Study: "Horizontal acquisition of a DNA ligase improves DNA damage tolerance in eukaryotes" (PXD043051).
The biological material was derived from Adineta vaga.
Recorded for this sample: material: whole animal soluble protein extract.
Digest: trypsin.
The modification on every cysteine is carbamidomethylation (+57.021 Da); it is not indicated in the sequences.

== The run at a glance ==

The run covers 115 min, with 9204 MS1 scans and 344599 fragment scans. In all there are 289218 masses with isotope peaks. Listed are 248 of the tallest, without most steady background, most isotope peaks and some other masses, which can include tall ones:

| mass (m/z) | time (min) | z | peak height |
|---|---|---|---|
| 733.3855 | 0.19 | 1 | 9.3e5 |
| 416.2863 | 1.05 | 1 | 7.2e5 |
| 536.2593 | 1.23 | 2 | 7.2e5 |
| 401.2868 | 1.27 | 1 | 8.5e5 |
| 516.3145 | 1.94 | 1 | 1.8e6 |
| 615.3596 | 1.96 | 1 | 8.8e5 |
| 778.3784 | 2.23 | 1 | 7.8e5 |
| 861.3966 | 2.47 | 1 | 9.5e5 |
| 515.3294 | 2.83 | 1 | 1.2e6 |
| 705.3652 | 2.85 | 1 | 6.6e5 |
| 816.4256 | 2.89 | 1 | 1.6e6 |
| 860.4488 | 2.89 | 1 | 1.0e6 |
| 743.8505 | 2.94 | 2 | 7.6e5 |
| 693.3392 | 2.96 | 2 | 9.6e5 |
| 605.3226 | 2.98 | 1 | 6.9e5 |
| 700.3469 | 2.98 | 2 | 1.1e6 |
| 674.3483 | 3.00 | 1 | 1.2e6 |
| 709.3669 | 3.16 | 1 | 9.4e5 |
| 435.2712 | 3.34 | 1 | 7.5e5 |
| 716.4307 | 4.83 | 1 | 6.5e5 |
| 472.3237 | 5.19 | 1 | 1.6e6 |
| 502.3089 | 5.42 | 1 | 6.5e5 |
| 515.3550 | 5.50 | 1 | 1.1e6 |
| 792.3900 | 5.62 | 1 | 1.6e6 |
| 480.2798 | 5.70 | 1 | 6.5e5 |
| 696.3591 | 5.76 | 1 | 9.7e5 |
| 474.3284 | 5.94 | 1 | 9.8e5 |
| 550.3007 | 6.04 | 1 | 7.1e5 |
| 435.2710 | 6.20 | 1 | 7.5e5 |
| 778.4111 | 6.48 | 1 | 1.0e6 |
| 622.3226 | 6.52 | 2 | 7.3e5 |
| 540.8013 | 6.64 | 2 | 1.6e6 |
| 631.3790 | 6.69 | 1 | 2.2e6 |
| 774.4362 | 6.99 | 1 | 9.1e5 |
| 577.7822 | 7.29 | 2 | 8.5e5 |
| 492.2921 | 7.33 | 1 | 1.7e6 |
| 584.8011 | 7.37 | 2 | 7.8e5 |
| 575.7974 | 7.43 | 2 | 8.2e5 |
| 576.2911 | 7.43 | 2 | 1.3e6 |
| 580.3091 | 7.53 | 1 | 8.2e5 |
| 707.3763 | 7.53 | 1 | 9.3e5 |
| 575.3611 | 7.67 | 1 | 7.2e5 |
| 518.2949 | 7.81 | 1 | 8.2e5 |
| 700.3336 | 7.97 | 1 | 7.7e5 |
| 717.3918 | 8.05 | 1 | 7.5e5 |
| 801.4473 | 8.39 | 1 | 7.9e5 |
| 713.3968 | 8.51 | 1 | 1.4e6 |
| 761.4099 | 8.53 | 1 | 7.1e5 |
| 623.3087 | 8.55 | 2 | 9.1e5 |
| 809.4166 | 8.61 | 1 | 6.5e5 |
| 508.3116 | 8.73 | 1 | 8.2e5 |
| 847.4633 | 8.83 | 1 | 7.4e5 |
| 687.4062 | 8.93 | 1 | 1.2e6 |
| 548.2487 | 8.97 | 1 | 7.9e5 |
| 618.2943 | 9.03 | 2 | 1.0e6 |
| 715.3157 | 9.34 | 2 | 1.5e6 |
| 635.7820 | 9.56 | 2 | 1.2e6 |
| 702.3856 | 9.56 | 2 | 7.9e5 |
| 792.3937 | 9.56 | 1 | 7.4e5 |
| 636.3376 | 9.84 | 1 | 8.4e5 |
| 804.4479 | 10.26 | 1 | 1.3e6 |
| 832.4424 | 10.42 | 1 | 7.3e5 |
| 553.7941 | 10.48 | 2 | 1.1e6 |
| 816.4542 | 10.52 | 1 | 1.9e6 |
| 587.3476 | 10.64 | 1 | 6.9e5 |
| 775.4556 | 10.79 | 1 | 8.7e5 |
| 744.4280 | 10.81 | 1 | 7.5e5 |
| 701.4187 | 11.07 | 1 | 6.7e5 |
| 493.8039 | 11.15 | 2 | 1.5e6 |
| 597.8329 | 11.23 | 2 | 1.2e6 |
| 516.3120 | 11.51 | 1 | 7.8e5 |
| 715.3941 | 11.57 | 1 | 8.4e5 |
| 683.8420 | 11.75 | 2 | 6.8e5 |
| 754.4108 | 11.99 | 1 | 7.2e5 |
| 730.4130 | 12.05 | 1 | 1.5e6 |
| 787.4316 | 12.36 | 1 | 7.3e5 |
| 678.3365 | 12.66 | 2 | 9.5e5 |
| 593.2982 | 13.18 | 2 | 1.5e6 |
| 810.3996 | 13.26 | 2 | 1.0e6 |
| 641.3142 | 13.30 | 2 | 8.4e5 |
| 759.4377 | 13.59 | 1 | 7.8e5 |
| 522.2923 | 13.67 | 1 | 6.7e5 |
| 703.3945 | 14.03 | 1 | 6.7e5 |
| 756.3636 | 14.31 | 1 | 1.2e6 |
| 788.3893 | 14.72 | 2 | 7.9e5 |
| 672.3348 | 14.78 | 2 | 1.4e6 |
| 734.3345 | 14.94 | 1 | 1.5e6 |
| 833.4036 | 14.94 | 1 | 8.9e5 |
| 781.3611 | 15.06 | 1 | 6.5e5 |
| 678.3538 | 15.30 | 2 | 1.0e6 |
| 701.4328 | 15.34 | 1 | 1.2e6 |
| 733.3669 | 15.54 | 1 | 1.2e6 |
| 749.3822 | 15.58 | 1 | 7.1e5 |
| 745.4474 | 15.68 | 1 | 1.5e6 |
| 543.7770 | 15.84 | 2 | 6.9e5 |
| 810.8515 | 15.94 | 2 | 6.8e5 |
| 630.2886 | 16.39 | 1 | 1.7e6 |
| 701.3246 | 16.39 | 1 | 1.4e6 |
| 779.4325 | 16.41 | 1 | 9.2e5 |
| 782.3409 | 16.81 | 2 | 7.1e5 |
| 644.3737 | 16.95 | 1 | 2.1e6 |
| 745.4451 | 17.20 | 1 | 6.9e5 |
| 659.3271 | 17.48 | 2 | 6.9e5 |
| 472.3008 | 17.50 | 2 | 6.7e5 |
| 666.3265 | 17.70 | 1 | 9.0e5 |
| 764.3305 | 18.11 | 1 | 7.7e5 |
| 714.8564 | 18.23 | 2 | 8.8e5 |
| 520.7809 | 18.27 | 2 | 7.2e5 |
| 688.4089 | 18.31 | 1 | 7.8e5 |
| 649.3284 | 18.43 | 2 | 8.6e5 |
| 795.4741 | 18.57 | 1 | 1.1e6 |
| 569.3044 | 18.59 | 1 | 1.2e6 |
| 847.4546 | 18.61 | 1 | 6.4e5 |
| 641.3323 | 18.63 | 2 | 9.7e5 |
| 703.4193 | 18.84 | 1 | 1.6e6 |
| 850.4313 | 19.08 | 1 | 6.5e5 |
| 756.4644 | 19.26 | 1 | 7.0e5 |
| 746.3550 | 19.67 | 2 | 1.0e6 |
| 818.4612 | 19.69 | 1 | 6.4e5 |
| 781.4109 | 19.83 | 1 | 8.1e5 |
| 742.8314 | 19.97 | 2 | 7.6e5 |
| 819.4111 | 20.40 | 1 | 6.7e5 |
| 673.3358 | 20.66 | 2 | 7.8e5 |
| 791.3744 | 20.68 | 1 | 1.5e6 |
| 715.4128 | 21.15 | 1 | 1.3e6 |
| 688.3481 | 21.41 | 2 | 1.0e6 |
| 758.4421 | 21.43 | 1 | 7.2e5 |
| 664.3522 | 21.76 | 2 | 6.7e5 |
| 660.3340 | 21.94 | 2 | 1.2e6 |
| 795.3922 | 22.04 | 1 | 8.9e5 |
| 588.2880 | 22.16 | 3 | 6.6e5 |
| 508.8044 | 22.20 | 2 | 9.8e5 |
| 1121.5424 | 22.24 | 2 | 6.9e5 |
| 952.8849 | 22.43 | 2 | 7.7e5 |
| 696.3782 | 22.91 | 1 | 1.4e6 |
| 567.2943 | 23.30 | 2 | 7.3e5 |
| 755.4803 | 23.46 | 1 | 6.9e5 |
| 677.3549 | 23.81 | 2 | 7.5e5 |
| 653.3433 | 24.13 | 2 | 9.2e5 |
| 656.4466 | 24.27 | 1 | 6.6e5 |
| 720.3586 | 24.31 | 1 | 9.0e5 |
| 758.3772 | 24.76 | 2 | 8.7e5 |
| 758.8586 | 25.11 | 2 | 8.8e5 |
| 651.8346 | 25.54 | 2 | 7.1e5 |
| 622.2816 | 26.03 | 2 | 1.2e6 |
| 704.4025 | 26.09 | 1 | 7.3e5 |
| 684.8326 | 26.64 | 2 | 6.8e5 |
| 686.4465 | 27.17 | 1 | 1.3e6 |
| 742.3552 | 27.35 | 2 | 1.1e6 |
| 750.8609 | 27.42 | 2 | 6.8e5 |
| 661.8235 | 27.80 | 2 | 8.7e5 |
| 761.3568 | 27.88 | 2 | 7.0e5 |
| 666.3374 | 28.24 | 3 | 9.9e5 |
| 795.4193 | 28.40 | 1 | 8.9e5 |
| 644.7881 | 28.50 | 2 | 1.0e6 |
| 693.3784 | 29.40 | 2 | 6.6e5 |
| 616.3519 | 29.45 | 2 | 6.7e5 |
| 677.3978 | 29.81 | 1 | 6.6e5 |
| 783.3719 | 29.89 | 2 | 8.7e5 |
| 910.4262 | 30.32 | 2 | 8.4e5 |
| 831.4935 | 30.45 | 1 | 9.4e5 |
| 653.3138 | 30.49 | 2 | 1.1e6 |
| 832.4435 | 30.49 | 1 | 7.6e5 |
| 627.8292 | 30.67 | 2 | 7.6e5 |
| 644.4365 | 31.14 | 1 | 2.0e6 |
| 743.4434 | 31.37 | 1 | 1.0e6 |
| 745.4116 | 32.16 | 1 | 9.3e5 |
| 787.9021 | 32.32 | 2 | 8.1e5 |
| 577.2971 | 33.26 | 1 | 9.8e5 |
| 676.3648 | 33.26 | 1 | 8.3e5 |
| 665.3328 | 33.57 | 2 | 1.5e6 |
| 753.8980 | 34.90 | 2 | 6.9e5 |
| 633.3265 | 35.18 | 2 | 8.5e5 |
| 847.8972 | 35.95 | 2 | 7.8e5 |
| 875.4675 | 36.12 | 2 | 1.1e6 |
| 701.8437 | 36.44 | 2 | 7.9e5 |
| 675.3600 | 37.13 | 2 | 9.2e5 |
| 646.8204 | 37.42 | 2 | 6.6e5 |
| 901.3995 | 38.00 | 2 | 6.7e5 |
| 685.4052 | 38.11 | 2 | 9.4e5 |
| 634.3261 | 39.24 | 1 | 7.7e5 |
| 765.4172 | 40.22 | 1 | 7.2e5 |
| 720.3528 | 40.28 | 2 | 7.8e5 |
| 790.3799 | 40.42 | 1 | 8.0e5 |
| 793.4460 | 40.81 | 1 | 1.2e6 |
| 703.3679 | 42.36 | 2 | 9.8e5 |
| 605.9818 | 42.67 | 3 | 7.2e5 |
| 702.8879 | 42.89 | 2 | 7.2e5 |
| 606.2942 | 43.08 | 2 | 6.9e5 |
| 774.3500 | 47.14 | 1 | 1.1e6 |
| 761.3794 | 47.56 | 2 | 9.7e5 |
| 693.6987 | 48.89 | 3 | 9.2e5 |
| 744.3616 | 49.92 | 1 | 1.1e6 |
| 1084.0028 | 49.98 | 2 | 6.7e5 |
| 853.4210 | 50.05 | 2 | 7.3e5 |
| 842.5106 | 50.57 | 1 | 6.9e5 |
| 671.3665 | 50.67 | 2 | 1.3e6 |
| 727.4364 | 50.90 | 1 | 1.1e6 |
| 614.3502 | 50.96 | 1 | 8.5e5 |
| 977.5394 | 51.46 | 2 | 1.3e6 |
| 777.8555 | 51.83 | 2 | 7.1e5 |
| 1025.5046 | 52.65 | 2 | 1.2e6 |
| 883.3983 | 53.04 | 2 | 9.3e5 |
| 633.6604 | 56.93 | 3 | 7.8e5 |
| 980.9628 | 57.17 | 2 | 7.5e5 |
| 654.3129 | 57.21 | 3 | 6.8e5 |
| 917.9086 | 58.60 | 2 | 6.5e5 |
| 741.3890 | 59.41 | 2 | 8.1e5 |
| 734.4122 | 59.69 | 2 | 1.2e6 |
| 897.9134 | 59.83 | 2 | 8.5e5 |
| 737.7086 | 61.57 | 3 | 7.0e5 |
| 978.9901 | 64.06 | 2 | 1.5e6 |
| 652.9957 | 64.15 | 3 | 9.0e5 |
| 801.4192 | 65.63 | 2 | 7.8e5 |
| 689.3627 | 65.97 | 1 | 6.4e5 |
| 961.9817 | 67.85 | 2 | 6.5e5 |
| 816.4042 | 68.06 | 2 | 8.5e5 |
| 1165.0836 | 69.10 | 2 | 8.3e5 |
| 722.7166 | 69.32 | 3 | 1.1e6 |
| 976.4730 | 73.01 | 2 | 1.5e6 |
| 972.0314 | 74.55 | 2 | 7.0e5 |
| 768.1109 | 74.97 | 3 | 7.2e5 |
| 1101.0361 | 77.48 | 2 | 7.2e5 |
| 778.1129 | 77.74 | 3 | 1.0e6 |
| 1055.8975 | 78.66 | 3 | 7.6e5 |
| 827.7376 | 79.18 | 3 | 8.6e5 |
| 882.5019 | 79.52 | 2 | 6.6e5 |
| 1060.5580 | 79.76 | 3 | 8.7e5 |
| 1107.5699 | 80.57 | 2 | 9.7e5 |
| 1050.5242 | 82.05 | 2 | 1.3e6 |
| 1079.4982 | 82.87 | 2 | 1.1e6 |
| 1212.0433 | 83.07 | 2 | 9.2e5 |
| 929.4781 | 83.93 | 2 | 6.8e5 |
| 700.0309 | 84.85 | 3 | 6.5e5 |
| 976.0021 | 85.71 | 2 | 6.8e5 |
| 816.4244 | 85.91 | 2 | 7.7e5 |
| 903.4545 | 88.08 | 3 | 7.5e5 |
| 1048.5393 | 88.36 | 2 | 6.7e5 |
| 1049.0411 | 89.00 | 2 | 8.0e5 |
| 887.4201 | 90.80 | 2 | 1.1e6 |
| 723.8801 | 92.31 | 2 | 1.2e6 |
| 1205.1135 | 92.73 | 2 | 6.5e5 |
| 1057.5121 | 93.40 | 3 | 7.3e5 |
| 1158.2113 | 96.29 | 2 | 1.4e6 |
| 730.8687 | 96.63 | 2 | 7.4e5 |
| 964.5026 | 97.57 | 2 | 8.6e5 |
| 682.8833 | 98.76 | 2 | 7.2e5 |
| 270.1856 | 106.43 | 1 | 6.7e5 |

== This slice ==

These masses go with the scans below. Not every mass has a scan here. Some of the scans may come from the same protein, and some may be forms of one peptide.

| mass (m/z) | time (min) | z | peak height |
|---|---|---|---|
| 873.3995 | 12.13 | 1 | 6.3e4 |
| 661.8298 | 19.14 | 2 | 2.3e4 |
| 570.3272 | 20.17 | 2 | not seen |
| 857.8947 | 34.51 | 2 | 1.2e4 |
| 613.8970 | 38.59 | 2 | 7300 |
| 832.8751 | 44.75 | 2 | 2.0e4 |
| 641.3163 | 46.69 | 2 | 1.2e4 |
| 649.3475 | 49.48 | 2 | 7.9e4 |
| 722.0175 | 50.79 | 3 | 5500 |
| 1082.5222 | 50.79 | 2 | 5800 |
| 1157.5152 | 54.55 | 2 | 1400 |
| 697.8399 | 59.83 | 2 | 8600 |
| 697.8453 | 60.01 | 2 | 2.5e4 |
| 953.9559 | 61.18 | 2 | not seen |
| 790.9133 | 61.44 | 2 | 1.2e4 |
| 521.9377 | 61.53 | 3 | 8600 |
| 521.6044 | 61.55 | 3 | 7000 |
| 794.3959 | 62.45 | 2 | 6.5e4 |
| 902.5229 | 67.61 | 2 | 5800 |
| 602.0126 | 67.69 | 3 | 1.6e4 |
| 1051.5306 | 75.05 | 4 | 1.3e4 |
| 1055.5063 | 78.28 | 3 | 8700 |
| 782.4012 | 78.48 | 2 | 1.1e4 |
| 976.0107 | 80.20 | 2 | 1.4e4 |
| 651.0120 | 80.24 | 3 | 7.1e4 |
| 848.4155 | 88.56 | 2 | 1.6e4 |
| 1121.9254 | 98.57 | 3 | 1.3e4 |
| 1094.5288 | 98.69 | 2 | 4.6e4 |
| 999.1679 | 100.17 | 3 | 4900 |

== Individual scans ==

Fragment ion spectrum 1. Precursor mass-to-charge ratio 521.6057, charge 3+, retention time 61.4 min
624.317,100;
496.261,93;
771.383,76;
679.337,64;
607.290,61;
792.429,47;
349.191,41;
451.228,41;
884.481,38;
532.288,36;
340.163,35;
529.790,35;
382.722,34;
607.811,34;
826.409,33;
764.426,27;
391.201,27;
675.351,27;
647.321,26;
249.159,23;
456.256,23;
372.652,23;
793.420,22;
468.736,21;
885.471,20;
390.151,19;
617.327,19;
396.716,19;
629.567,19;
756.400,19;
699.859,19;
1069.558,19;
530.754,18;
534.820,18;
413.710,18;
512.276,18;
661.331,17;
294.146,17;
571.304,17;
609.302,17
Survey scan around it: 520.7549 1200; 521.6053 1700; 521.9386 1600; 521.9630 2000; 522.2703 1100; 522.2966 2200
Assigned peaks: 349.19 y3; 396.72 b7++; 451.23 b4; 496.26 y4; 532.29 b5-H2O; 607.29 y5-NH3; 607.81 b10++; 624.32 y5; 661.33 b6-H2O; 679.34 b6; 699.86 b12-H2O++; 764.43 a7; 771.38 y6; 792.43 b7; 884.48 y7
Putative peptide: QPD(-h2o)KVELFQFMAK (moderate) or QPDKVE(-h2o)LFQFMAK (very low)
Protein: Methionine--tRNA ligase, cytoplasmic (XAT740_LOCUS43120, A0A815X7V5, Adineta ricciae)

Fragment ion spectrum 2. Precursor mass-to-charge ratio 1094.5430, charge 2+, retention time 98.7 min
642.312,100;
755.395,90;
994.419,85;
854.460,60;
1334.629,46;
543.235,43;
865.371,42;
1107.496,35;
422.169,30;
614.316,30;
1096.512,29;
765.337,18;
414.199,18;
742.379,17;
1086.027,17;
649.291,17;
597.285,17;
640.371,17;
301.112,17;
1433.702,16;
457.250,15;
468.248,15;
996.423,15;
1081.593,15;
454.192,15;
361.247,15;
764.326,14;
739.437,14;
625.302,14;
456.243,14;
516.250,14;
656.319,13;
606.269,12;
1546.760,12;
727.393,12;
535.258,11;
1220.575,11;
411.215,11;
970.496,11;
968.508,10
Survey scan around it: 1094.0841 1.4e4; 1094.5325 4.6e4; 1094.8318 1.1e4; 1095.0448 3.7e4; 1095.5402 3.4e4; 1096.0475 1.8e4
Assigned peaks: no assignments
Putative peptide: no reliable match

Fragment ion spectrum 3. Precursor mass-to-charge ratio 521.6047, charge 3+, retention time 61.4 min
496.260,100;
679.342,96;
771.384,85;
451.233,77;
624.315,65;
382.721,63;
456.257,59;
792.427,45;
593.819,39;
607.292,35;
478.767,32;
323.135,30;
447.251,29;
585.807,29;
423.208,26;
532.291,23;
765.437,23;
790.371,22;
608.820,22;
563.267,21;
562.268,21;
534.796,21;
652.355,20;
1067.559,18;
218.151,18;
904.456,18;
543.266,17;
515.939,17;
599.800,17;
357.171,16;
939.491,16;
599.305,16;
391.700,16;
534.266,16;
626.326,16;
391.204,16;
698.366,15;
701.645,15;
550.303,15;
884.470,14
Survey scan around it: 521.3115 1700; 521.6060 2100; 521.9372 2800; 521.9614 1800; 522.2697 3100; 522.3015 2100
Assigned peaks: 218.15 y2; 323.14 b3; 451.23 b4; 496.26 y4; 515.94 precursor-NH3+++; 532.29 b5-H2O; 550.30 b5; 599.31 b10-NH3++; 607.29 y5-NH3; 624.32 y5; 679.34 b6; 771.38 y6; 792.43 b7; 884.47 y7; 939.49 b8; 1067.56 b9
Putative peptide: QPD(-h2o)KVELFQFMAK (moderate) or QPDKVE(-h2o)LFQFMAK (very low)
Protein: Methionine--tRNA ligase, cytoplasmic (XAT740_LOCUS43120, A0A815X7V5, Adineta ricciae)

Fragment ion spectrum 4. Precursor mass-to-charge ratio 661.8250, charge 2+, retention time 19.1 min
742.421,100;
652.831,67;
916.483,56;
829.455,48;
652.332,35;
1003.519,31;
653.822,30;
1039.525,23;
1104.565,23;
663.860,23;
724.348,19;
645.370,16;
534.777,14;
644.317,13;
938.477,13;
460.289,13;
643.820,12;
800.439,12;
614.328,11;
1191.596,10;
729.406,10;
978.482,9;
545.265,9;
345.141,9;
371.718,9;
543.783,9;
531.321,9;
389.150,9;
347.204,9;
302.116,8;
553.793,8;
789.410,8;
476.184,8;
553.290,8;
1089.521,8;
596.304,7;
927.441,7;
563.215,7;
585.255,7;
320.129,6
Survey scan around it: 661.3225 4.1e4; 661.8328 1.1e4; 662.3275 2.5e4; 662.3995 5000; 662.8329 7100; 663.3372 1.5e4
Assigned peaks: no assignments
Putative peptide: unassigned

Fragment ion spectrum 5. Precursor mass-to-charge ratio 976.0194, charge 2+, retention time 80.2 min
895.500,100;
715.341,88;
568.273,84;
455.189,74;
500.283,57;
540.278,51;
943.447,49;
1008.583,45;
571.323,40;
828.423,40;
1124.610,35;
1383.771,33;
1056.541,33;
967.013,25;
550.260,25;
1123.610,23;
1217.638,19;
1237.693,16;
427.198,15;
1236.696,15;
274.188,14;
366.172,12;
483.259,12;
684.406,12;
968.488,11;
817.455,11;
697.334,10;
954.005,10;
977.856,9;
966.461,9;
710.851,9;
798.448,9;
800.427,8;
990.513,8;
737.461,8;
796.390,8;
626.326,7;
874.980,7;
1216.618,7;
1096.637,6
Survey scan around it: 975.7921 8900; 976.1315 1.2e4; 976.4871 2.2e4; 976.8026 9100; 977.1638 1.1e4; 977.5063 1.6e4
Assigned peaks: no assignments
Putative peptide: unidentified

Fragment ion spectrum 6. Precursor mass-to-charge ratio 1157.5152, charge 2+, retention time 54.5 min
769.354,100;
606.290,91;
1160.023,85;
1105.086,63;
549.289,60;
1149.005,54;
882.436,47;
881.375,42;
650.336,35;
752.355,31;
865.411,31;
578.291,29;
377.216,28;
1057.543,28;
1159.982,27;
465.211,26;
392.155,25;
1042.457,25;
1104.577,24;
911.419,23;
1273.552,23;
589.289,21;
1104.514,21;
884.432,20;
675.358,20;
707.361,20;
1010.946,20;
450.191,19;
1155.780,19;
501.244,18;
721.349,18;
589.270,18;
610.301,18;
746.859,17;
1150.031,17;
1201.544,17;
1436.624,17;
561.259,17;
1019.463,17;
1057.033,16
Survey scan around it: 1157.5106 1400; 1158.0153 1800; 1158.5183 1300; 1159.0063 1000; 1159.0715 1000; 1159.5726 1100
Assigned peaks: 392.16 b3; 549.29 y5; 578.29 a5; 589.27 b5-NH3; 606.29 b5; 650.34 y6; 707.36 y7; 769.35 b6; 865.41 b7-NH3; 882.44 b7; 911.42 y16++; 1042.46 b8; 1149.01 precursor-NH3++
Putative peptide: NYNTLYICGTDEYGTATETK (high)
Protein: Methionine--tRNA ligase, cytoplasmic (XAT740_LOCUS43120, A0A815X7V5, Adineta ricciae)

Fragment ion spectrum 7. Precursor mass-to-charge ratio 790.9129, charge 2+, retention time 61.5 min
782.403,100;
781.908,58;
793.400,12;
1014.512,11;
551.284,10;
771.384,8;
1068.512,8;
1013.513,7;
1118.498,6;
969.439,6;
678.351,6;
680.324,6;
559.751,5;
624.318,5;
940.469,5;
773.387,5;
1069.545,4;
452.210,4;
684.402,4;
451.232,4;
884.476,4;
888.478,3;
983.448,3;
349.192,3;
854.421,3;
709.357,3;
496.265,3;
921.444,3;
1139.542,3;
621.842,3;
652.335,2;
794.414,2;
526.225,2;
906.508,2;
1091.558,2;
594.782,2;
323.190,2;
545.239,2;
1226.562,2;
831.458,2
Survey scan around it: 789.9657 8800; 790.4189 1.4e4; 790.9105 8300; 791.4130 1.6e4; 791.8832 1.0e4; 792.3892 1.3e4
Assigned peaks: 349.19 y3; 451.23 b4-H2O; 452.21 b4-NH3; 496.27 y4; 551.28 b5-NH3; 624.32 y5; 678.35 y11++; 680.32 b6-NH3; 709.36 b12-NH3++; 771.38 y6; 781.91 precursor-H2O++; 782.40 precursor-NH3++; 793.40 b7-NH3; 884.48 y7; 940.47 b8-NH3; 1013.51 y8
Putative peptide: QPDKVELFQFMAK (very high)
Protein: Methionine--tRNA ligase, cytoplasmic (XAT740_LOCUS43120, A0A815X7V5, Adineta ricciae)

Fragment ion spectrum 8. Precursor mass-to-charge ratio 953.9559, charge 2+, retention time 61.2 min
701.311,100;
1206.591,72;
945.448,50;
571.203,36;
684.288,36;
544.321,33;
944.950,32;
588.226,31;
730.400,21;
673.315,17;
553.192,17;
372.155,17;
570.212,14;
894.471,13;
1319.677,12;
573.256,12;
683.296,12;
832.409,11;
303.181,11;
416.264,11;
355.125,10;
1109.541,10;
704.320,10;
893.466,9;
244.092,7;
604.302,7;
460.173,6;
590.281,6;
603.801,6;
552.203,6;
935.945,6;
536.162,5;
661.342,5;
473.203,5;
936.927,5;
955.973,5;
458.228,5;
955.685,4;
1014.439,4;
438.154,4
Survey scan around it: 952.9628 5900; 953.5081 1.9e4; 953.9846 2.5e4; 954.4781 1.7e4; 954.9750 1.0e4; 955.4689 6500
Assigned peaks: 244.09 b2; 303.18 y2; 355.13 b3-NH3; 372.16 b3; 416.26 y3; 458.23 int(QTDL); 473.20 b4; 544.32 y4; 570.21 b5-H2O; 571.20 b5-NH3; 588.23 b5; 603.80 y9++; 604.30 y9++ iso1; 673.32 a6; 683.30 b6-H2O; 684.29 b6-NH3; 701.31 b6; 730.40 y5; 832.41 y13++; 893.47 y6; 944.95 precursor-H2O++; 945.45 precursor-NH3++; 1014.44 b9; 1109.54 y8; 1206.59 y9; 1319.68 y10
Putative peptide: QDQTDLPSEYWQIQR (very high)
Protein: Armadillo repeat-containing protein 4 (EDS130_LOCUS23501, A0A814VKM2, Adineta ricciae)

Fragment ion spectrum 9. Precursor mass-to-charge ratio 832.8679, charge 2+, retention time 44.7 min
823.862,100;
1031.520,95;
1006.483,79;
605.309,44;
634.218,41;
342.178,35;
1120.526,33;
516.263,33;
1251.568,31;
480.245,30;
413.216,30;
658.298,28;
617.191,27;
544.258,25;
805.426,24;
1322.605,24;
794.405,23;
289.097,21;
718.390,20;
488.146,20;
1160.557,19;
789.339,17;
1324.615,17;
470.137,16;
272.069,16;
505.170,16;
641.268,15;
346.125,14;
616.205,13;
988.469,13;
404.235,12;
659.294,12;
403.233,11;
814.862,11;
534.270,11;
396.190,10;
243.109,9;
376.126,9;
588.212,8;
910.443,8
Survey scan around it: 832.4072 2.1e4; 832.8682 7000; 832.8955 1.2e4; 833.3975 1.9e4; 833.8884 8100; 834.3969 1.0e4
Assigned peaks: 272.07 b2-NH3; 289.10 b2; 346.13 int(SEE); 376.13 b3; 403.23 y3; 488.15 b4-NH3; 505.17 b4; 516.26 y9++; 534.27 y4; 605.31 y5; 616.21 b5-H2O; 617.19 b5-NH3; 634.22 b5; 718.39 y6; 805.43 y7; 823.86 precursor-H2O++; 1031.52 y9; 1160.56 y10
Putative peptide: QCSEEPESIAMIDR (very high)
Protein: Armadillo repeat-containing protein 4 (EDS130_LOCUS23501, A0A814VKM2, Adineta ricciae)

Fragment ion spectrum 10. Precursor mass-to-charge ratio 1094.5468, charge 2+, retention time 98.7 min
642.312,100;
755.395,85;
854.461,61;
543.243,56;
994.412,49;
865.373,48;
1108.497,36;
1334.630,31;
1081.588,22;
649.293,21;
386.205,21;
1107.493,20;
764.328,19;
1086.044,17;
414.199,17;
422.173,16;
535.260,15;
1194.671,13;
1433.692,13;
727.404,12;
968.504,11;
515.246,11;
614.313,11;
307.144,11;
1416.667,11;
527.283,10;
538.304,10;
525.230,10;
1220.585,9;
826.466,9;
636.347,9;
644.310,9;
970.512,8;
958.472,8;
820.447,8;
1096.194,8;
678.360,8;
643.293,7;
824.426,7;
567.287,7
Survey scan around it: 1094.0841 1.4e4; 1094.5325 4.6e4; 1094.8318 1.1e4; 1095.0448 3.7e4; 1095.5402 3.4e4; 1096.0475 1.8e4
Assigned peaks: no assignments
Putative peptide: not identified

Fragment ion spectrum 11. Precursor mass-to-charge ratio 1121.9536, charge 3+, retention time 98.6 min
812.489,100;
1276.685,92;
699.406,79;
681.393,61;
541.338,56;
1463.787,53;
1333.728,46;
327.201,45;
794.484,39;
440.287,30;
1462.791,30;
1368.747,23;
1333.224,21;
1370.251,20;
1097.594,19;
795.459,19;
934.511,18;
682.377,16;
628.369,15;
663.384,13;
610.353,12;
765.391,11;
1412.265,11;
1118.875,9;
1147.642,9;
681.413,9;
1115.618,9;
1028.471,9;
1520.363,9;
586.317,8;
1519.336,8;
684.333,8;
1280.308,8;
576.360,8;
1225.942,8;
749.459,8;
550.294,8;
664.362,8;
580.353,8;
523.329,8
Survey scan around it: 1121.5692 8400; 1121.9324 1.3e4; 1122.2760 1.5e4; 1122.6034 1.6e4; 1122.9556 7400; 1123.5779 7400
Assigned peaks: 327.20 b3; 440.29 b4; 523.33 b5-H2O; 541.34 b5; 610.35 b6-H2O; 628.37 b6; 681.39 b7-H2O; 682.38 b7-NH3; 699.41 b7; 794.48 b8-H2O; 795.46 b8-NH3; 812.49 b8; 1276.69 y24++; 1333.22 y25++; 1333.73 y25++ iso1; 1368.75 y26++; 1412.27 y27++; 1462.79 y28++; 1519.34 y29++
Putative peptide: NVLITSALPYVNNVPHLGNLIGSLLSADVFGR (low)
Protein: Methionine--tRNA ligase, cytoplasmic (XAT740_LOCUS43120, A0A815X7V5, Adineta ricciae), if the peptide is right

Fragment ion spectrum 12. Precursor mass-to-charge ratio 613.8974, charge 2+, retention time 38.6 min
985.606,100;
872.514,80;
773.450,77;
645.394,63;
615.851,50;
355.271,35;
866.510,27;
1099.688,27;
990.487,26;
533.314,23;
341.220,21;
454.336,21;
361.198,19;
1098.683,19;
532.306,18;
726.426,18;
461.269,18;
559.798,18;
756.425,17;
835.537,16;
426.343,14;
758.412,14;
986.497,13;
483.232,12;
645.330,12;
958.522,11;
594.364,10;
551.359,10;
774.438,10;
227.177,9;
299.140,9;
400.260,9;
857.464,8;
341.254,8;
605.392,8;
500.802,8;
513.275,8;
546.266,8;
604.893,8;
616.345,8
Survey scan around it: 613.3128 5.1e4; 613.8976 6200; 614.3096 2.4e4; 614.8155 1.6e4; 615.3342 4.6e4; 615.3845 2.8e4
Assigned peaks: 341.22 int(IVQ); 355.27 b3; 426.34 a4; 454.34 b4; 461.27 y5; 532.31 y6; 604.89 precursor-H2O++; 605.39 precursor-H2O++ iso1; 645.39 y7; 756.43 y8-NH3; 773.45 y8; 835.54 b8-H2O; 872.51 y9; 985.61 y10; 1098.68 y11
Putative peptide: KLIVQLASVGAK (very high)
Protein: Splicing factor U2AF subunit (BJG266_LOCUS9077, A0A813XRR0, Adineta steineri)

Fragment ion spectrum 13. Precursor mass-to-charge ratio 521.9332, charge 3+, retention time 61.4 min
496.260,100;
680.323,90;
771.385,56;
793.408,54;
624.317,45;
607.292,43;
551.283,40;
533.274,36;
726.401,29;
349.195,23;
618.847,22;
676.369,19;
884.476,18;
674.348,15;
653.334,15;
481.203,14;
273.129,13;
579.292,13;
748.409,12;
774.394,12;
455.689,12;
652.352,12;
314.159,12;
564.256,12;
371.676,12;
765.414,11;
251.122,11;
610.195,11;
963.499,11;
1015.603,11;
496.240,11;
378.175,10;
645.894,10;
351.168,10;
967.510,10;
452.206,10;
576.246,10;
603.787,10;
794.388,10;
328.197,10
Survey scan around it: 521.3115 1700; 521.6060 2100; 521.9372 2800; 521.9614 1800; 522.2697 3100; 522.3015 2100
Against scan 7, this peptide measures about 17.03 Da lighter. Recurring here: that scan's y3, y4, y5, y6 and y7.
Assigned peaks: 349.20 y3; 452.21 b4; 496.26 y4; 533.27 b5-H2O; 551.28 b5; 607.29 y5-NH3; 624.32 y5; 680.32 b6; 765.41 a7; 771.39 y6; 793.41 b7; 884.48 y7
Putative peptide: (pyro)-QPDKVELFQFMAK (very high)
Protein: Methionine--tRNA ligase, cytoplasmic (XAT740_LOCUS43120, A0A815X7V5, Adineta ricciae)

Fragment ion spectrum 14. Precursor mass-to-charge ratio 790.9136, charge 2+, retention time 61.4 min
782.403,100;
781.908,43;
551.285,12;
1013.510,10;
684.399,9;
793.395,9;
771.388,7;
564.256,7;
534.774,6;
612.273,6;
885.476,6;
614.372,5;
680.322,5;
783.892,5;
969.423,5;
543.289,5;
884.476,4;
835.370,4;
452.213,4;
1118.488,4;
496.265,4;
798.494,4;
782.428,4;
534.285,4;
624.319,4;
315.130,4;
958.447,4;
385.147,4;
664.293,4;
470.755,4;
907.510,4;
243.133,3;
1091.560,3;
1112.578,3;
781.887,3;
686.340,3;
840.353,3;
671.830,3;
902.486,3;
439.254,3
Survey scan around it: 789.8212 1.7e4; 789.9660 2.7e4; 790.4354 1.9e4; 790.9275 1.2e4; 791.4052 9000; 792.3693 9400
Same precursor as scan 7 and at about the same time. Recurring here: scan 7's y4, y5, y6, y7 and y8.
Assigned peaks: 243.13 int(EL); 452.21 b4-NH3; 496.27 y4; 534.29 b9-H2O++; 534.77 b9-NH3++; 543.29 b9++; 551.29 b5-NH3; 624.32 y5; 680.32 b6-NH3; 771.39 y6; 781.91 precursor-H2O++; 782.40 precursor-NH3++; 793.40 b7-NH3; 884.48 y7; 1013.51 y8; 1112.58 y9
Putative peptide: QPDKVELFQFMAK (very high)
Protein: Methionine--tRNA ligase, cytoplasmic (XAT740_LOCUS43120, A0A815X7V5, Adineta ricciae)

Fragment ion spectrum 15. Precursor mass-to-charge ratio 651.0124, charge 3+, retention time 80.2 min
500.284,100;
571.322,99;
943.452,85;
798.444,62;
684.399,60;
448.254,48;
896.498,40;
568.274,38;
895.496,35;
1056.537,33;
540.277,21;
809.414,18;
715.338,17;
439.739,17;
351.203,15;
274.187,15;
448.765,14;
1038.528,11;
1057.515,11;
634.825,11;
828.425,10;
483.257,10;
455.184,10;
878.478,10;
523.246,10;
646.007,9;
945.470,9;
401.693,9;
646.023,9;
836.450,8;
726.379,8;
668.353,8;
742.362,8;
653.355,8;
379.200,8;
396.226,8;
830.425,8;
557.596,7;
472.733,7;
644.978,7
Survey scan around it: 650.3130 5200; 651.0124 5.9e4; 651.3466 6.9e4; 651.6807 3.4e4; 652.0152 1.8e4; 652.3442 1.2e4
Assigned peaks: no assignments
Putative peptide: unassigned

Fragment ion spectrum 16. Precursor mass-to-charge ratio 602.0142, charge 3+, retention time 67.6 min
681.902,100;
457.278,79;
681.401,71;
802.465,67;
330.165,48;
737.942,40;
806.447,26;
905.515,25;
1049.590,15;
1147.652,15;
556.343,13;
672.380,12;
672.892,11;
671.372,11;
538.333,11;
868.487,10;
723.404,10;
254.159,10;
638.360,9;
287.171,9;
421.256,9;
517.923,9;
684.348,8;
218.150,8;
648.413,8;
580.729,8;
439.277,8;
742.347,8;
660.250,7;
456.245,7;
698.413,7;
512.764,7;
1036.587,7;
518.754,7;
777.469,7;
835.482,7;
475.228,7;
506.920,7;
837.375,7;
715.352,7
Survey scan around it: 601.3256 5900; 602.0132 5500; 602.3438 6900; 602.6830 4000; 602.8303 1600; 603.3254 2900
Assigned peaks: 330.17 b3; 457.28 y5; 556.34 y6; 671.37 y7; 672.89 y14-NH3++; 681.40 y14++; 681.90 y14++ iso1; 737.94 y15++; 802.47 y16++
Putative peptide: SLEIPRPIAGVDVPGVGK (high)
Protein: a variant or close relative of Splicing factor U2AF subunit (BJG266_LOCUS9077, A0A813XRR0, Adineta steineri)

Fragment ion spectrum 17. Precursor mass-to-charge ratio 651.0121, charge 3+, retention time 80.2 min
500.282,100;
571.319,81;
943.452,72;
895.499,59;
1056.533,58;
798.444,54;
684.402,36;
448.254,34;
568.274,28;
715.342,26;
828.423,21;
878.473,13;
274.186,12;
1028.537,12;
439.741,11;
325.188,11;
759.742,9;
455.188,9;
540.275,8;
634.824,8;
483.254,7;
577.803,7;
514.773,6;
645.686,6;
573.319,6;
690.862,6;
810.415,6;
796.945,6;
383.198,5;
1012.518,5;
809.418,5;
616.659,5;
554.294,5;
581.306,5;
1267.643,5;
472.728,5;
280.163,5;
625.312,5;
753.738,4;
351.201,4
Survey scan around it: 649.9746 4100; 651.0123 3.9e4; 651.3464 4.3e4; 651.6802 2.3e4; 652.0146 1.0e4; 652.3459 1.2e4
Assigned peaks: no assignments
Putative peptide: unknown

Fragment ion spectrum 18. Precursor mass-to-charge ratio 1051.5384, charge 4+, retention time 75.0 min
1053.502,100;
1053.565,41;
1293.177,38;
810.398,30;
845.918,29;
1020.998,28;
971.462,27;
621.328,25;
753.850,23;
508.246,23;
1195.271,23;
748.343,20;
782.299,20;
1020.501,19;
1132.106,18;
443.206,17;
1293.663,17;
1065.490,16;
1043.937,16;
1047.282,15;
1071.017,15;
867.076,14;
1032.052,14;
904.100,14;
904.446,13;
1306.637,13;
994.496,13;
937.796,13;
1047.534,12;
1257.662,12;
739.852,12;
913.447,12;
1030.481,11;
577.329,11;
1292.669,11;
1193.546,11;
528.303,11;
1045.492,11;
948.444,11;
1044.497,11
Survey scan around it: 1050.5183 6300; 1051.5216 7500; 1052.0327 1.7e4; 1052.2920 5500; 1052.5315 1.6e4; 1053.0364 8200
Assigned peaks: no assignments
Putative peptide: unassigned

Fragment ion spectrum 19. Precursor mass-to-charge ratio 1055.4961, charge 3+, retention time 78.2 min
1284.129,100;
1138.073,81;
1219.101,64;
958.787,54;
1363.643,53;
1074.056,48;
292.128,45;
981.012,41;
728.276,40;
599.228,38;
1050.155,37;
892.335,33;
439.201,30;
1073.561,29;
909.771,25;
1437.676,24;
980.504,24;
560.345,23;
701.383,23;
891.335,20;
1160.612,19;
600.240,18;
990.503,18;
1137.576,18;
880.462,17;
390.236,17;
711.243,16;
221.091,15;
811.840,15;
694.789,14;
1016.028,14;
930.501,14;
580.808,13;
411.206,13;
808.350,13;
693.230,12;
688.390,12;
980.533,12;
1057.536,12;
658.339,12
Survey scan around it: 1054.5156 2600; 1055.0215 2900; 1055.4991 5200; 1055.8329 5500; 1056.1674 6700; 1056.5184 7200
Assigned peaks: 221.09 b2; 292.13 b3; 390.24 y3; 411.21 a4; 439.20 b4; 560.35 y5; 599.23 b5; 688.39 y6; 728.28 b6; 891.34 b7; 1137.58 y22++; 1219.10 y23++; 1363.64 y25++
Putative peptide: GYAFCEYSDSSVTDAAIQGLHGM(ox)QLGDKK (high)
Protein: a variant or close relative of Splicing factor U2AF subunit (BJG266_LOCUS9077, A0A813XRR0, Adineta steineri)

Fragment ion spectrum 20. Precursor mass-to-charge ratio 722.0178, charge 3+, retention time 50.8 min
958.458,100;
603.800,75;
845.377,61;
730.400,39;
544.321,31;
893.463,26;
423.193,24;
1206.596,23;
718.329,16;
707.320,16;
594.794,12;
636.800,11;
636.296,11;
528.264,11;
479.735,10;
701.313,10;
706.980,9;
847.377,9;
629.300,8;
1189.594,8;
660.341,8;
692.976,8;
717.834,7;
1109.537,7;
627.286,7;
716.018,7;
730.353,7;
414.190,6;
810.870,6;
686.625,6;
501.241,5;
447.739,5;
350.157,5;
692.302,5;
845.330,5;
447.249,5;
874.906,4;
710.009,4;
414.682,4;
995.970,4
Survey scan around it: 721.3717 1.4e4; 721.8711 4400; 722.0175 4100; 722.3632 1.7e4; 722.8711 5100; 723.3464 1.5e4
Against scan 8, the neutral mass is about 257.13 Da heavier. The peaks in common include that scan's y4, y5, y6, y8, y9 and y9++. Moved by the same mass: scan 8's b3 to 629.30 (b5 here), b4 to 730.35 (b6 here), b5 to 845.38 (b7 here), b6 to 958.46 (b8 here).
Assigned peaks: 414.19 b7-H2O++; 414.68 b7-NH3++; 423.19 b7++; 479.74 b8++; 501.24 b4; 528.26 b9++; 544.32 y4; 594.79 y9-H2O++; 603.80 y9++; 627.29 b11-H2O++; 629.30 b5; 636.30 b11++; 636.80 b11++ iso1; 660.34 y10++; 716.02 precursor-H2O+++; 717.83 b12++; 730.35 b6; 730.40 y5; 810.87 b13++; 845.38 b7; 874.91 b14++; 893.46 y6; 958.46 b8; 1109.54 y8; 1206.60 y9
Putative peptide: TRQDQTDLPSEYWQIQR (very high)
Protein: Armadillo repeat-containing protein 4 (EDS130_LOCUS23501, A0A814VKM2, Adineta ricciae)

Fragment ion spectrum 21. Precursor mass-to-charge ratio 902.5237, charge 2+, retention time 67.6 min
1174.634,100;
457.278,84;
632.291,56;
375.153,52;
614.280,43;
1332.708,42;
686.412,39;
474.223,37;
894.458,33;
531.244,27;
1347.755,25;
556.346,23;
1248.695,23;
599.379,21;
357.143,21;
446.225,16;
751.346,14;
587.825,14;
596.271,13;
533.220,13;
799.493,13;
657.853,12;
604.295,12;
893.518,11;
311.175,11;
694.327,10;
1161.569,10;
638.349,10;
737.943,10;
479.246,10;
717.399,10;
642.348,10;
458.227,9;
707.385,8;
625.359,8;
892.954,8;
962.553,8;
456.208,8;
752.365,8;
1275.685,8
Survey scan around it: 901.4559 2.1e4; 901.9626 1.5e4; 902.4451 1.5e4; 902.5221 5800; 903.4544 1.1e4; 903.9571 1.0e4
The same neutral mass as scan 16, in a different charge state and at about the same time. Recurring here: that scan's y5, y6 and y15++.
Assigned peaks: 457.28 y5; 556.35 y6; 737.94 y15++; 893.52 precursor-H2O++; 1248.70 b12; 1347.76 b13
Putative peptide: SLEIPRPIAGVDVPGVGK (low)
Protein: a variant or close relative of Splicing factor U2AF subunit (BJG266_LOCUS9077, A0A813XRR0, Adineta steineri), if the peptide is right
Another precursor seems to contribute: SDTAVGTPDYISPEILK (2+, m/z 903.47): 375.15 b4; 474.22 b5; 531.24 b6; 599.38 y5; 632.29 b7; 686.41 y6; 799.49 y7; 962.55 y8; 1174.63 y10; 1275.69 y11; 1332.71 y12

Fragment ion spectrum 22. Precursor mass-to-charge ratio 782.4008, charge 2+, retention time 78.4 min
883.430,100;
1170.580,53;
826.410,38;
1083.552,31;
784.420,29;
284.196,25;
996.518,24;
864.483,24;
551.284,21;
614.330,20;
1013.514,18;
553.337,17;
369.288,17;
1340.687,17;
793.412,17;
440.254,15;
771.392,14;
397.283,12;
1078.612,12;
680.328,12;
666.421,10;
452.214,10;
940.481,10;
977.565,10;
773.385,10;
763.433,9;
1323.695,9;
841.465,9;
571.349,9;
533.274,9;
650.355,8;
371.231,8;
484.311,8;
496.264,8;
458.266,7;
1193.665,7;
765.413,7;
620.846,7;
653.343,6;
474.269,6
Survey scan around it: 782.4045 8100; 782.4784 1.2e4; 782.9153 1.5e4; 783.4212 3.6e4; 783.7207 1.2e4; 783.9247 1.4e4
The same neutral mass as scan 13, at another charge, but 17 min later. Shared peaks include scan 13's b4, b5, b6, b7, y4 and y6.
Assigned peaks: 452.21 b4; 496.26 y4; 533.27 b5-H2O; 551.28 b5; 620.85 y10++; 680.33 b6; 765.41 a7; 771.39 y6; 773.39 precursor-H2O++; 793.41 b7; 940.48 b8; 1013.51 y8
Putative peptide: (pyro)-QPDKVELFQFMAK (very high)
Protein: Methionine--tRNA ligase, cytoplasmic (XAT740_LOCUS43120, A0A815X7V5, Adineta ricciae)

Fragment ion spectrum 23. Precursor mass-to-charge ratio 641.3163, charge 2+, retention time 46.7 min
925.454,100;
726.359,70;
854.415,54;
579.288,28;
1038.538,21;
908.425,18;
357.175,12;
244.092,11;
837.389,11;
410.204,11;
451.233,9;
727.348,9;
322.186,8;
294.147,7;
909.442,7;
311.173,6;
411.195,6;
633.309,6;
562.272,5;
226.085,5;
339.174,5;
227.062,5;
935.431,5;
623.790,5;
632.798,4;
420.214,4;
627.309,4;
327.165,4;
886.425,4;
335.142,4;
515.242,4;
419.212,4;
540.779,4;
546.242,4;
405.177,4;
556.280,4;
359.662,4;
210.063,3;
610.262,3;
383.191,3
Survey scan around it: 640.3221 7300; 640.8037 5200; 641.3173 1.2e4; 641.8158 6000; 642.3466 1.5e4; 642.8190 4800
Assigned peaks: 226.09 b2-H2O; 227.06 b2-NH3; 244.09 b2; 322.19 y2; 357.18 b3; 405.18 int(FQQ(deam)); 410.20 b4-H2O; 411.20 b4-NH3; 451.23 y3; 556.28 b5; 562.27 y4-NH3; 579.29 y4; 632.80 precursor-NH3++; 726.36 y5; 837.39 y6-NH3; 854.42 y6; 908.43 y7-NH3; 925.45 y7; 1038.54 y8
Putative peptide: ENIAQFQQ(deam)FR (high)
Protein: Armadillo repeat-containing protein 4 (EDS130_LOCUS23501, A0A814VKM2, Adineta ricciae)

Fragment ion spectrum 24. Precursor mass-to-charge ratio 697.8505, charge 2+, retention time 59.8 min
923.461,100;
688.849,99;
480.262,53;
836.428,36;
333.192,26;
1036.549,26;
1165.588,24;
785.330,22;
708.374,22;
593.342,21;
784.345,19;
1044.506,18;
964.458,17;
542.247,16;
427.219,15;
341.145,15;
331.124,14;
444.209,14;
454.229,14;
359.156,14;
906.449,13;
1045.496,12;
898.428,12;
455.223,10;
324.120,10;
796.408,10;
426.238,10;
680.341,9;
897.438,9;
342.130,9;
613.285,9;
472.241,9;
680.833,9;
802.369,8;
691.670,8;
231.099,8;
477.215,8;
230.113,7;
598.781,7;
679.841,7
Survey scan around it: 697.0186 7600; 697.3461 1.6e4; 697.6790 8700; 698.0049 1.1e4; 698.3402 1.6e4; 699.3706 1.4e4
Assigned peaks: 230.11 b2; 231.10 int(TQ(deam)); 331.12 int(SQD); 333.19 y2; 341.15 b3-H2O; 342.13 b3-NH3; 359.16 b3; 444.21 int(ISQD); 454.23 b4-H2O; 472.24 b4; 480.26 y3; 542.25 b5-NH3; 593.34 y4; 688.85 precursor-H2O++; 708.37 y5; 784.35 b7-H2O; 785.33 b7-NH3; 802.37 b7; 836.43 y6; 897.44 b8-H2O; 898.43 b8-NH3; 906.45 y7-NH3; 923.46 y7; 1036.55 y8; 1044.51 b9-H2O; 1045.50 b9-NH3; 1165.59 y9
Putative peptide: QTQ(deam)ISQDIFWK (very high)
Protein: Methionine--tRNA ligase, cytoplasmic (XAT740_LOCUS43120, A0A815X7V5, Adineta ricciae)

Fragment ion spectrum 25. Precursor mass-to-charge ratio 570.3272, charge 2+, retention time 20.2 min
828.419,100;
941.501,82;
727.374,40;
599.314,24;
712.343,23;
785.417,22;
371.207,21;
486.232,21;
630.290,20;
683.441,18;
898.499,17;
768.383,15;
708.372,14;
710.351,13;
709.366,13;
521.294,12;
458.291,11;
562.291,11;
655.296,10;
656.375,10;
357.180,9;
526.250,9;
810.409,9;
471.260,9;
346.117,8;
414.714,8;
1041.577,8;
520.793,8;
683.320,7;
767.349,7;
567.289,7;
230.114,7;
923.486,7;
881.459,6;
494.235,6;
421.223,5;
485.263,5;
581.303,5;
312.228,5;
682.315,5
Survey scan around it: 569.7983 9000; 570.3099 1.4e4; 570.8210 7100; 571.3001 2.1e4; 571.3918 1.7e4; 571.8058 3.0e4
Assigned peaks: 230.11 int(TQ); 312.23 b3; 357.18 int(QLD); 371.21 y3; 414.71 y7++; 471.26 y8++; 486.23 y4; 494.24 int(QLDH); 520.79 y9++; 581.30 y5-H2O; 599.31 y5; 709.37 y6-H2O; 710.35 y6-NH3; 727.37 y6; 810.41 y7-H2O; 828.42 y7; 923.49 y8-H2O; 941.50 y8
Putative peptide: VVITQLDHSK (very high)
Protein: BTB domain-containing protein (BJG266_LOCUS26221, A0A815PYN5, Adineta steineri)

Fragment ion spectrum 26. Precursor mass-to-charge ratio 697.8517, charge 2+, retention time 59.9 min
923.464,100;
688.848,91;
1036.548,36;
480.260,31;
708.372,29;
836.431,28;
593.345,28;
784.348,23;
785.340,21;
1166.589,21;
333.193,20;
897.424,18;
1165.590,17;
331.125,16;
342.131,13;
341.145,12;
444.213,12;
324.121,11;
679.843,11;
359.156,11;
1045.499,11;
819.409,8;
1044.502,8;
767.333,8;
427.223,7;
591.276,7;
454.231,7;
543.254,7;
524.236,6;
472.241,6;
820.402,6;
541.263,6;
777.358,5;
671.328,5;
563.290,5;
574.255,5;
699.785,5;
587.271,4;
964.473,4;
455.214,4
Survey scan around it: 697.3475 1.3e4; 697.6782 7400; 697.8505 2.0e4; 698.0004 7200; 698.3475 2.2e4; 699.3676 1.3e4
The same precursor as scan 24 and at about the same time. Shared peaks include that scan's y2, y3, y4, y5, y6, y7, y8 and y9.
Assigned peaks: 331.13 int(SQD); 333.19 y2; 341.15 b3-H2O; 342.13 b3-NH3; 359.16 b3; 444.21 int(ISQD); 454.23 b4-H2O; 455.21 b4-NH3; 472.24 b4; 480.26 y3; 541.26 b5-H2O; 593.35 y4; 688.85 precursor-H2O++; 708.37 y5; 784.35 b7-H2O; 785.34 b7-NH3; 819.41 y6-NH3; 836.43 y6; 897.42 b8-H2O; 923.46 y7; 1036.55 y8; 1044.50 b9-H2O; 1165.59 y9; 1166.59 y9 iso1
Putative peptide: QTQ(deam)ISQDIFWK (high)
Protein: Methionine--tRNA ligase, cytoplasmic (XAT740_LOCUS43120, A0A815X7V5, Adineta ricciae)

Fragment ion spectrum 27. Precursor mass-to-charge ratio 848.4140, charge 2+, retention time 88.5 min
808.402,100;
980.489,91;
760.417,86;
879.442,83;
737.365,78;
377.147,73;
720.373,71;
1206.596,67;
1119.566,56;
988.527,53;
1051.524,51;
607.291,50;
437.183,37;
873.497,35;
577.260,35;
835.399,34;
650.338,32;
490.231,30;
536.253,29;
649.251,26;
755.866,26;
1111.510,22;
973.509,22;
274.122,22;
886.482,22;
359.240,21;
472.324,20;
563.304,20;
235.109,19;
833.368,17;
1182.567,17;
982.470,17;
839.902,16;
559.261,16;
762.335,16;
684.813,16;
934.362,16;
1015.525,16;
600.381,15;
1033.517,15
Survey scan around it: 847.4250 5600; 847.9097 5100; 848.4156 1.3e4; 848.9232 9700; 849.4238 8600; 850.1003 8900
Assigned peaks: 235.11 a2; 359.24 y3; 377.15 b3; 472.32 y4; 490.23 b4; 577.26 b5; 600.38 y5; 760.42 y6; 839.90 precursor-NH3++; 873.50 y7; 988.53 y8; 1119.57 y9; 1206.60 y10
Putative peptide: DFNLSMDICQLAIR (very high)
Protein: Armadillo repeat-containing protein 4 (EDS130_LOCUS23501, A0A814VKM2, Adineta ricciae)

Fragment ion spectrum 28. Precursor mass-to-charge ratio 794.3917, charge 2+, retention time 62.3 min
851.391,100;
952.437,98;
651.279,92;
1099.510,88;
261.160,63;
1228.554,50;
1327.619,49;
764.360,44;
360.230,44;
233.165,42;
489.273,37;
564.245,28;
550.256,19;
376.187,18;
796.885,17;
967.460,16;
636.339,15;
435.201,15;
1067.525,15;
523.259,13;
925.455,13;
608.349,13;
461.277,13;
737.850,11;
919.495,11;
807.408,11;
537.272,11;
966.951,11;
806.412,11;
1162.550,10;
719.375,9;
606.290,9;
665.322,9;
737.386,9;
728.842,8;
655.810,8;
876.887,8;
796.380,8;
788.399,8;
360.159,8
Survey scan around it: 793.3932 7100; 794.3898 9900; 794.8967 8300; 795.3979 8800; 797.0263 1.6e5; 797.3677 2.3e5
Assigned peaks: 233.17 a2; 261.16 b2; 360.23 b3; 376.19 int(FVE); 435.20 y3; 461.28 a4; 489.27 b4; 523.26 int(FVEF); 550.26 y9++; 564.25 y4; 608.35 a5; 636.34 b5; 651.28 y5; 719.38 b6-H2O; 728.84 y12-H2O++; 737.39 b6; 737.85 y12++; 764.36 y6; 806.41 b7-H2O; 807.41 b7-H2O iso1; 851.39 y7; 919.50 b8-H2O; 952.44 y8; 1099.51 y9; 1228.55 y10; 1327.62 y11
Putative peptide: IFVEFTSISECQK (low) or IFVEFTSLSECQK (low)
Protein: Splicing factor U2AF subunit (BJG266_LOCUS9077, A0A813XRR0, Adineta steineri)

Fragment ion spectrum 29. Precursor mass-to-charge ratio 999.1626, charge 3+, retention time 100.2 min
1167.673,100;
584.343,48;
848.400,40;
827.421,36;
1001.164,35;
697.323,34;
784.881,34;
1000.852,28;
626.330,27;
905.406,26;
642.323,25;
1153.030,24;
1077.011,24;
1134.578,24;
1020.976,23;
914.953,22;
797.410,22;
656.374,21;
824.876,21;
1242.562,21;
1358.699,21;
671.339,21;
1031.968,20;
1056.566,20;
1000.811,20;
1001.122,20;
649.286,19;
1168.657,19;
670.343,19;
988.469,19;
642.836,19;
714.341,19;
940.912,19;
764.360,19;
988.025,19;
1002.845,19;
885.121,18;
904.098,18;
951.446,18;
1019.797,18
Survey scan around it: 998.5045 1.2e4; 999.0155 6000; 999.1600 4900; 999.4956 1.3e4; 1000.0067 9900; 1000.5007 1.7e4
Assigned peaks: no assignments
Putative peptide: unassigned

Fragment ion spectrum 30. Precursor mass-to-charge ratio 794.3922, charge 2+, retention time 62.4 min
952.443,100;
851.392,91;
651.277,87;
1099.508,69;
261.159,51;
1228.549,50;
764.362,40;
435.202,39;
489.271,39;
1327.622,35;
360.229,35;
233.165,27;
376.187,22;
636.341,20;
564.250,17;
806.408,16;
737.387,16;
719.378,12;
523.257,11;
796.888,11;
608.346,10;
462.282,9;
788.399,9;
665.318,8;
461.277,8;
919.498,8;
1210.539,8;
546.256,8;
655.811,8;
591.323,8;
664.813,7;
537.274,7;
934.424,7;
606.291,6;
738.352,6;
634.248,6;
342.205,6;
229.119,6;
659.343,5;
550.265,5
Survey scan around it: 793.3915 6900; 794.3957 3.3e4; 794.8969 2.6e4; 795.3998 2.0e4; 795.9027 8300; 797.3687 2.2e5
Assigned peaks: 229.12 int(VE); 233.17 a2; 261.16 b2; 360.23 b3; 376.19 int(FVE); 435.20 y3; 461.28 a4; 489.27 b4; 523.26 int(FVEF); 564.25 y4; 608.35 a5; 634.25 y5-NH3; 636.34 b5; 651.28 y5; 719.38 b6-H2O; 737.39 b6; 764.36 y6; 806.41 b7-H2O; 851.39 y7; 919.50 b8-H2O; 934.42 y8-H2O; 952.44 y8; 1099.51 y9; 1210.54 y10-H2O; 1228.55 y10; 1327.62 y11
Putative peptide: IFVEFTSISECQK (low) or IFVEFTSLSECQK (low)
Protein: Splicing factor U2AF subunit (BJG266_LOCUS9077, A0A813XRR0, Adineta steineri)

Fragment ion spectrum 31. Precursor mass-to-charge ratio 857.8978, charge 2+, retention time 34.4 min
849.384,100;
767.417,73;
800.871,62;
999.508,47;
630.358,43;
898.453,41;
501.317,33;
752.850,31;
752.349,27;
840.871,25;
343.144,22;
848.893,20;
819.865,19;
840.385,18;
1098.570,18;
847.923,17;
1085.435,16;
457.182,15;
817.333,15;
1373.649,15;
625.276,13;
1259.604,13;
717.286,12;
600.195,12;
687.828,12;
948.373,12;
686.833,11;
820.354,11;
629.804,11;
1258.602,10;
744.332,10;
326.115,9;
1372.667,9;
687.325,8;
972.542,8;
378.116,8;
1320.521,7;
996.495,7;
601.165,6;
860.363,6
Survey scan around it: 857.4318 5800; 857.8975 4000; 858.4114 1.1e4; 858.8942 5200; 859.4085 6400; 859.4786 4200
Assigned peaks: 326.12 b3-NH3; 343.14 b3; 457.18 b4; 501.32 y5; 600.20 b5-NH3; 629.80 y11++; 630.36 y6; 686.83 y12++; 752.35 y13++; 752.85 y13++ iso1; 767.42 y7; 800.87 y14++; 817.33 b7; 848.89 precursor-H2O++; 849.38 precursor-NH3++; 898.45 y8; 948.37 b8; 999.51 y9; 1085.44 b9; 1098.57 y10; 1258.60 y11; 1259.60 y11 iso1; 1372.67 y12
Putative peptide: NPMNCVTMHEAGVVR (very high)
Protein: Armadillo repeat-containing protein 4 (EDS130_LOCUS23501, A0A814VKM2, Adineta ricciae)

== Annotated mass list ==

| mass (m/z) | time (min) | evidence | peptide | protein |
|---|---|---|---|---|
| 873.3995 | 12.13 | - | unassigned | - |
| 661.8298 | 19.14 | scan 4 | unassigned | - |
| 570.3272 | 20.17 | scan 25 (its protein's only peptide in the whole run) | VVITQLDHSK | BTB domain-containing protein (A0A815PYN5) (rests on one peptide) |
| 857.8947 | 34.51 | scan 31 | NPMNCVTMHEAGVVR | Armadillo repeat-containing protein 4 (A0A814VKM2) |
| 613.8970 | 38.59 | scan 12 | KLIVQLASVGAK | Splicing factor U2AF subunit (A0A813XRR0) |
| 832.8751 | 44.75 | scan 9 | QCSEEPESIAMIDR | Armadillo repeat-containing protein 4 (A0A814VKM2) |
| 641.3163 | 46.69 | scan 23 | ENIAQFQQ(deam)FR | Armadillo repeat-containing protein 4 (A0A814VKM2) |
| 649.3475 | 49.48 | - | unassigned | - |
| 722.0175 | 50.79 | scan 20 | TRQDQTDLPSEYWQIQR | Armadillo repeat-containing protein 4 (A0A814VKM2) |
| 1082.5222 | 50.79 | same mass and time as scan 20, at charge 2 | TRQDQTDLPSEYWQIQR | Armadillo repeat-containing protein 4 (A0A814VKM2) |
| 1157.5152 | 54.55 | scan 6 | NYNTLYICGTDEYGTATETK | Methionine--tRNA ligase, cytoplasmic (A0A815X7V5) |
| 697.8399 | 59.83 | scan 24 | QTQ(deam)ISQDIFWK | Methionine--tRNA ligase, cytoplasmic (A0A815X7V5) |
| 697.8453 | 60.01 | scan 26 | QTQ(deam)ISQDIFWK | Methionine--tRNA ligase, cytoplasmic (A0A815X7V5) |
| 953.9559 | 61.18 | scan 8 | QDQTDLPSEYWQIQR | Armadillo repeat-containing protein 4 (A0A814VKM2) |
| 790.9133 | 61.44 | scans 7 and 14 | QPDKVELFQFMAK | Methionine--tRNA ligase, cytoplasmic (A0A815X7V5) |
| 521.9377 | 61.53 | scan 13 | (pyro)-QPDKVELFQFMAK | Methionine--tRNA ligase, cytoplasmic (A0A815X7V5) |
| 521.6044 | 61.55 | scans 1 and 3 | QPD(-h2o)KVELFQFMAK (site uncertain) | Methionine--tRNA ligase, cytoplasmic (A0A815X7V5) |
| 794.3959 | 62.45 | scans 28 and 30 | IFVEFTSISECQK (I or L uncertain) | Splicing factor U2AF subunit (A0A813XRR0) |
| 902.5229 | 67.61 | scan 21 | SLEIPRPIAGVDVPGVGK (uncertain) | a variant or close relative of Splicing factor U2AF subunit (A0A813XRR0), if the peptide is right |
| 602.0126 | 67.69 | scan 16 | SLEIPRPIAGVDVPGVGK | a variant or close relative of Splicing factor U2AF subunit (A0A813XRR0) |
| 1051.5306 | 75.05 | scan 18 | unassigned | - |
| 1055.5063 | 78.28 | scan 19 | GYAFCEYSDSSVTDAAIQGLHGM(ox)QLGDKK | a variant or close relative of Splicing factor U2AF subunit (A0A813XRR0) |
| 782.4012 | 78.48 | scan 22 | (pyro)-QPDKVELFQFMAK | Methionine--tRNA ligase, cytoplasmic (A0A815X7V5) |
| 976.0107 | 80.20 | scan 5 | unassigned | - |
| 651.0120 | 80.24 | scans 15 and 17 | unassigned | - |
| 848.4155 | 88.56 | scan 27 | DFNLSMDICQLAIR | Armadillo repeat-containing protein 4 (A0A814VKM2) |
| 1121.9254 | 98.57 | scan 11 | NVLITSALPYVNNVPHLGNLIGSLLSADVFGR (uncertain) | Methionine--tRNA ligase, cytoplasmic (A0A815X7V5), if the peptide is right |
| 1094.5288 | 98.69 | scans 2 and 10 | unassigned | - |
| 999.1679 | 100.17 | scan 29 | unassigned | - |

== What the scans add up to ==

- Scans 1, 3, 6, 7, 13, 14, 22, 24 and 26: 3 peptides of Methionine--tRNA ligase, cytoplasmic (XAT740_LOCUS43120, A0A815X7V5, Adineta ricciae). These scans cover residues 160-179, 220-230 and 402-414 of its 683 residues. Scan 11 may belong here too.
- Scans 8, 9, 20, 23, 27 and 31: 6 peptides of Armadillo repeat-containing protein 4 (EDS130_LOCUS23501, A0A814VKM2, Adineta ricciae). These scans cover residues 93-109, 131-144, 401-410, 477-490 and 647-661 of its 698 residues.
- Scans 12, 16, 19, 28 and 30: 4 peptides of Splicing factor U2AF subunit (BJG266_LOCUS9077, A0A813XRR0, Adineta steineri) or of its close relatives. Scan 21 may belong here too.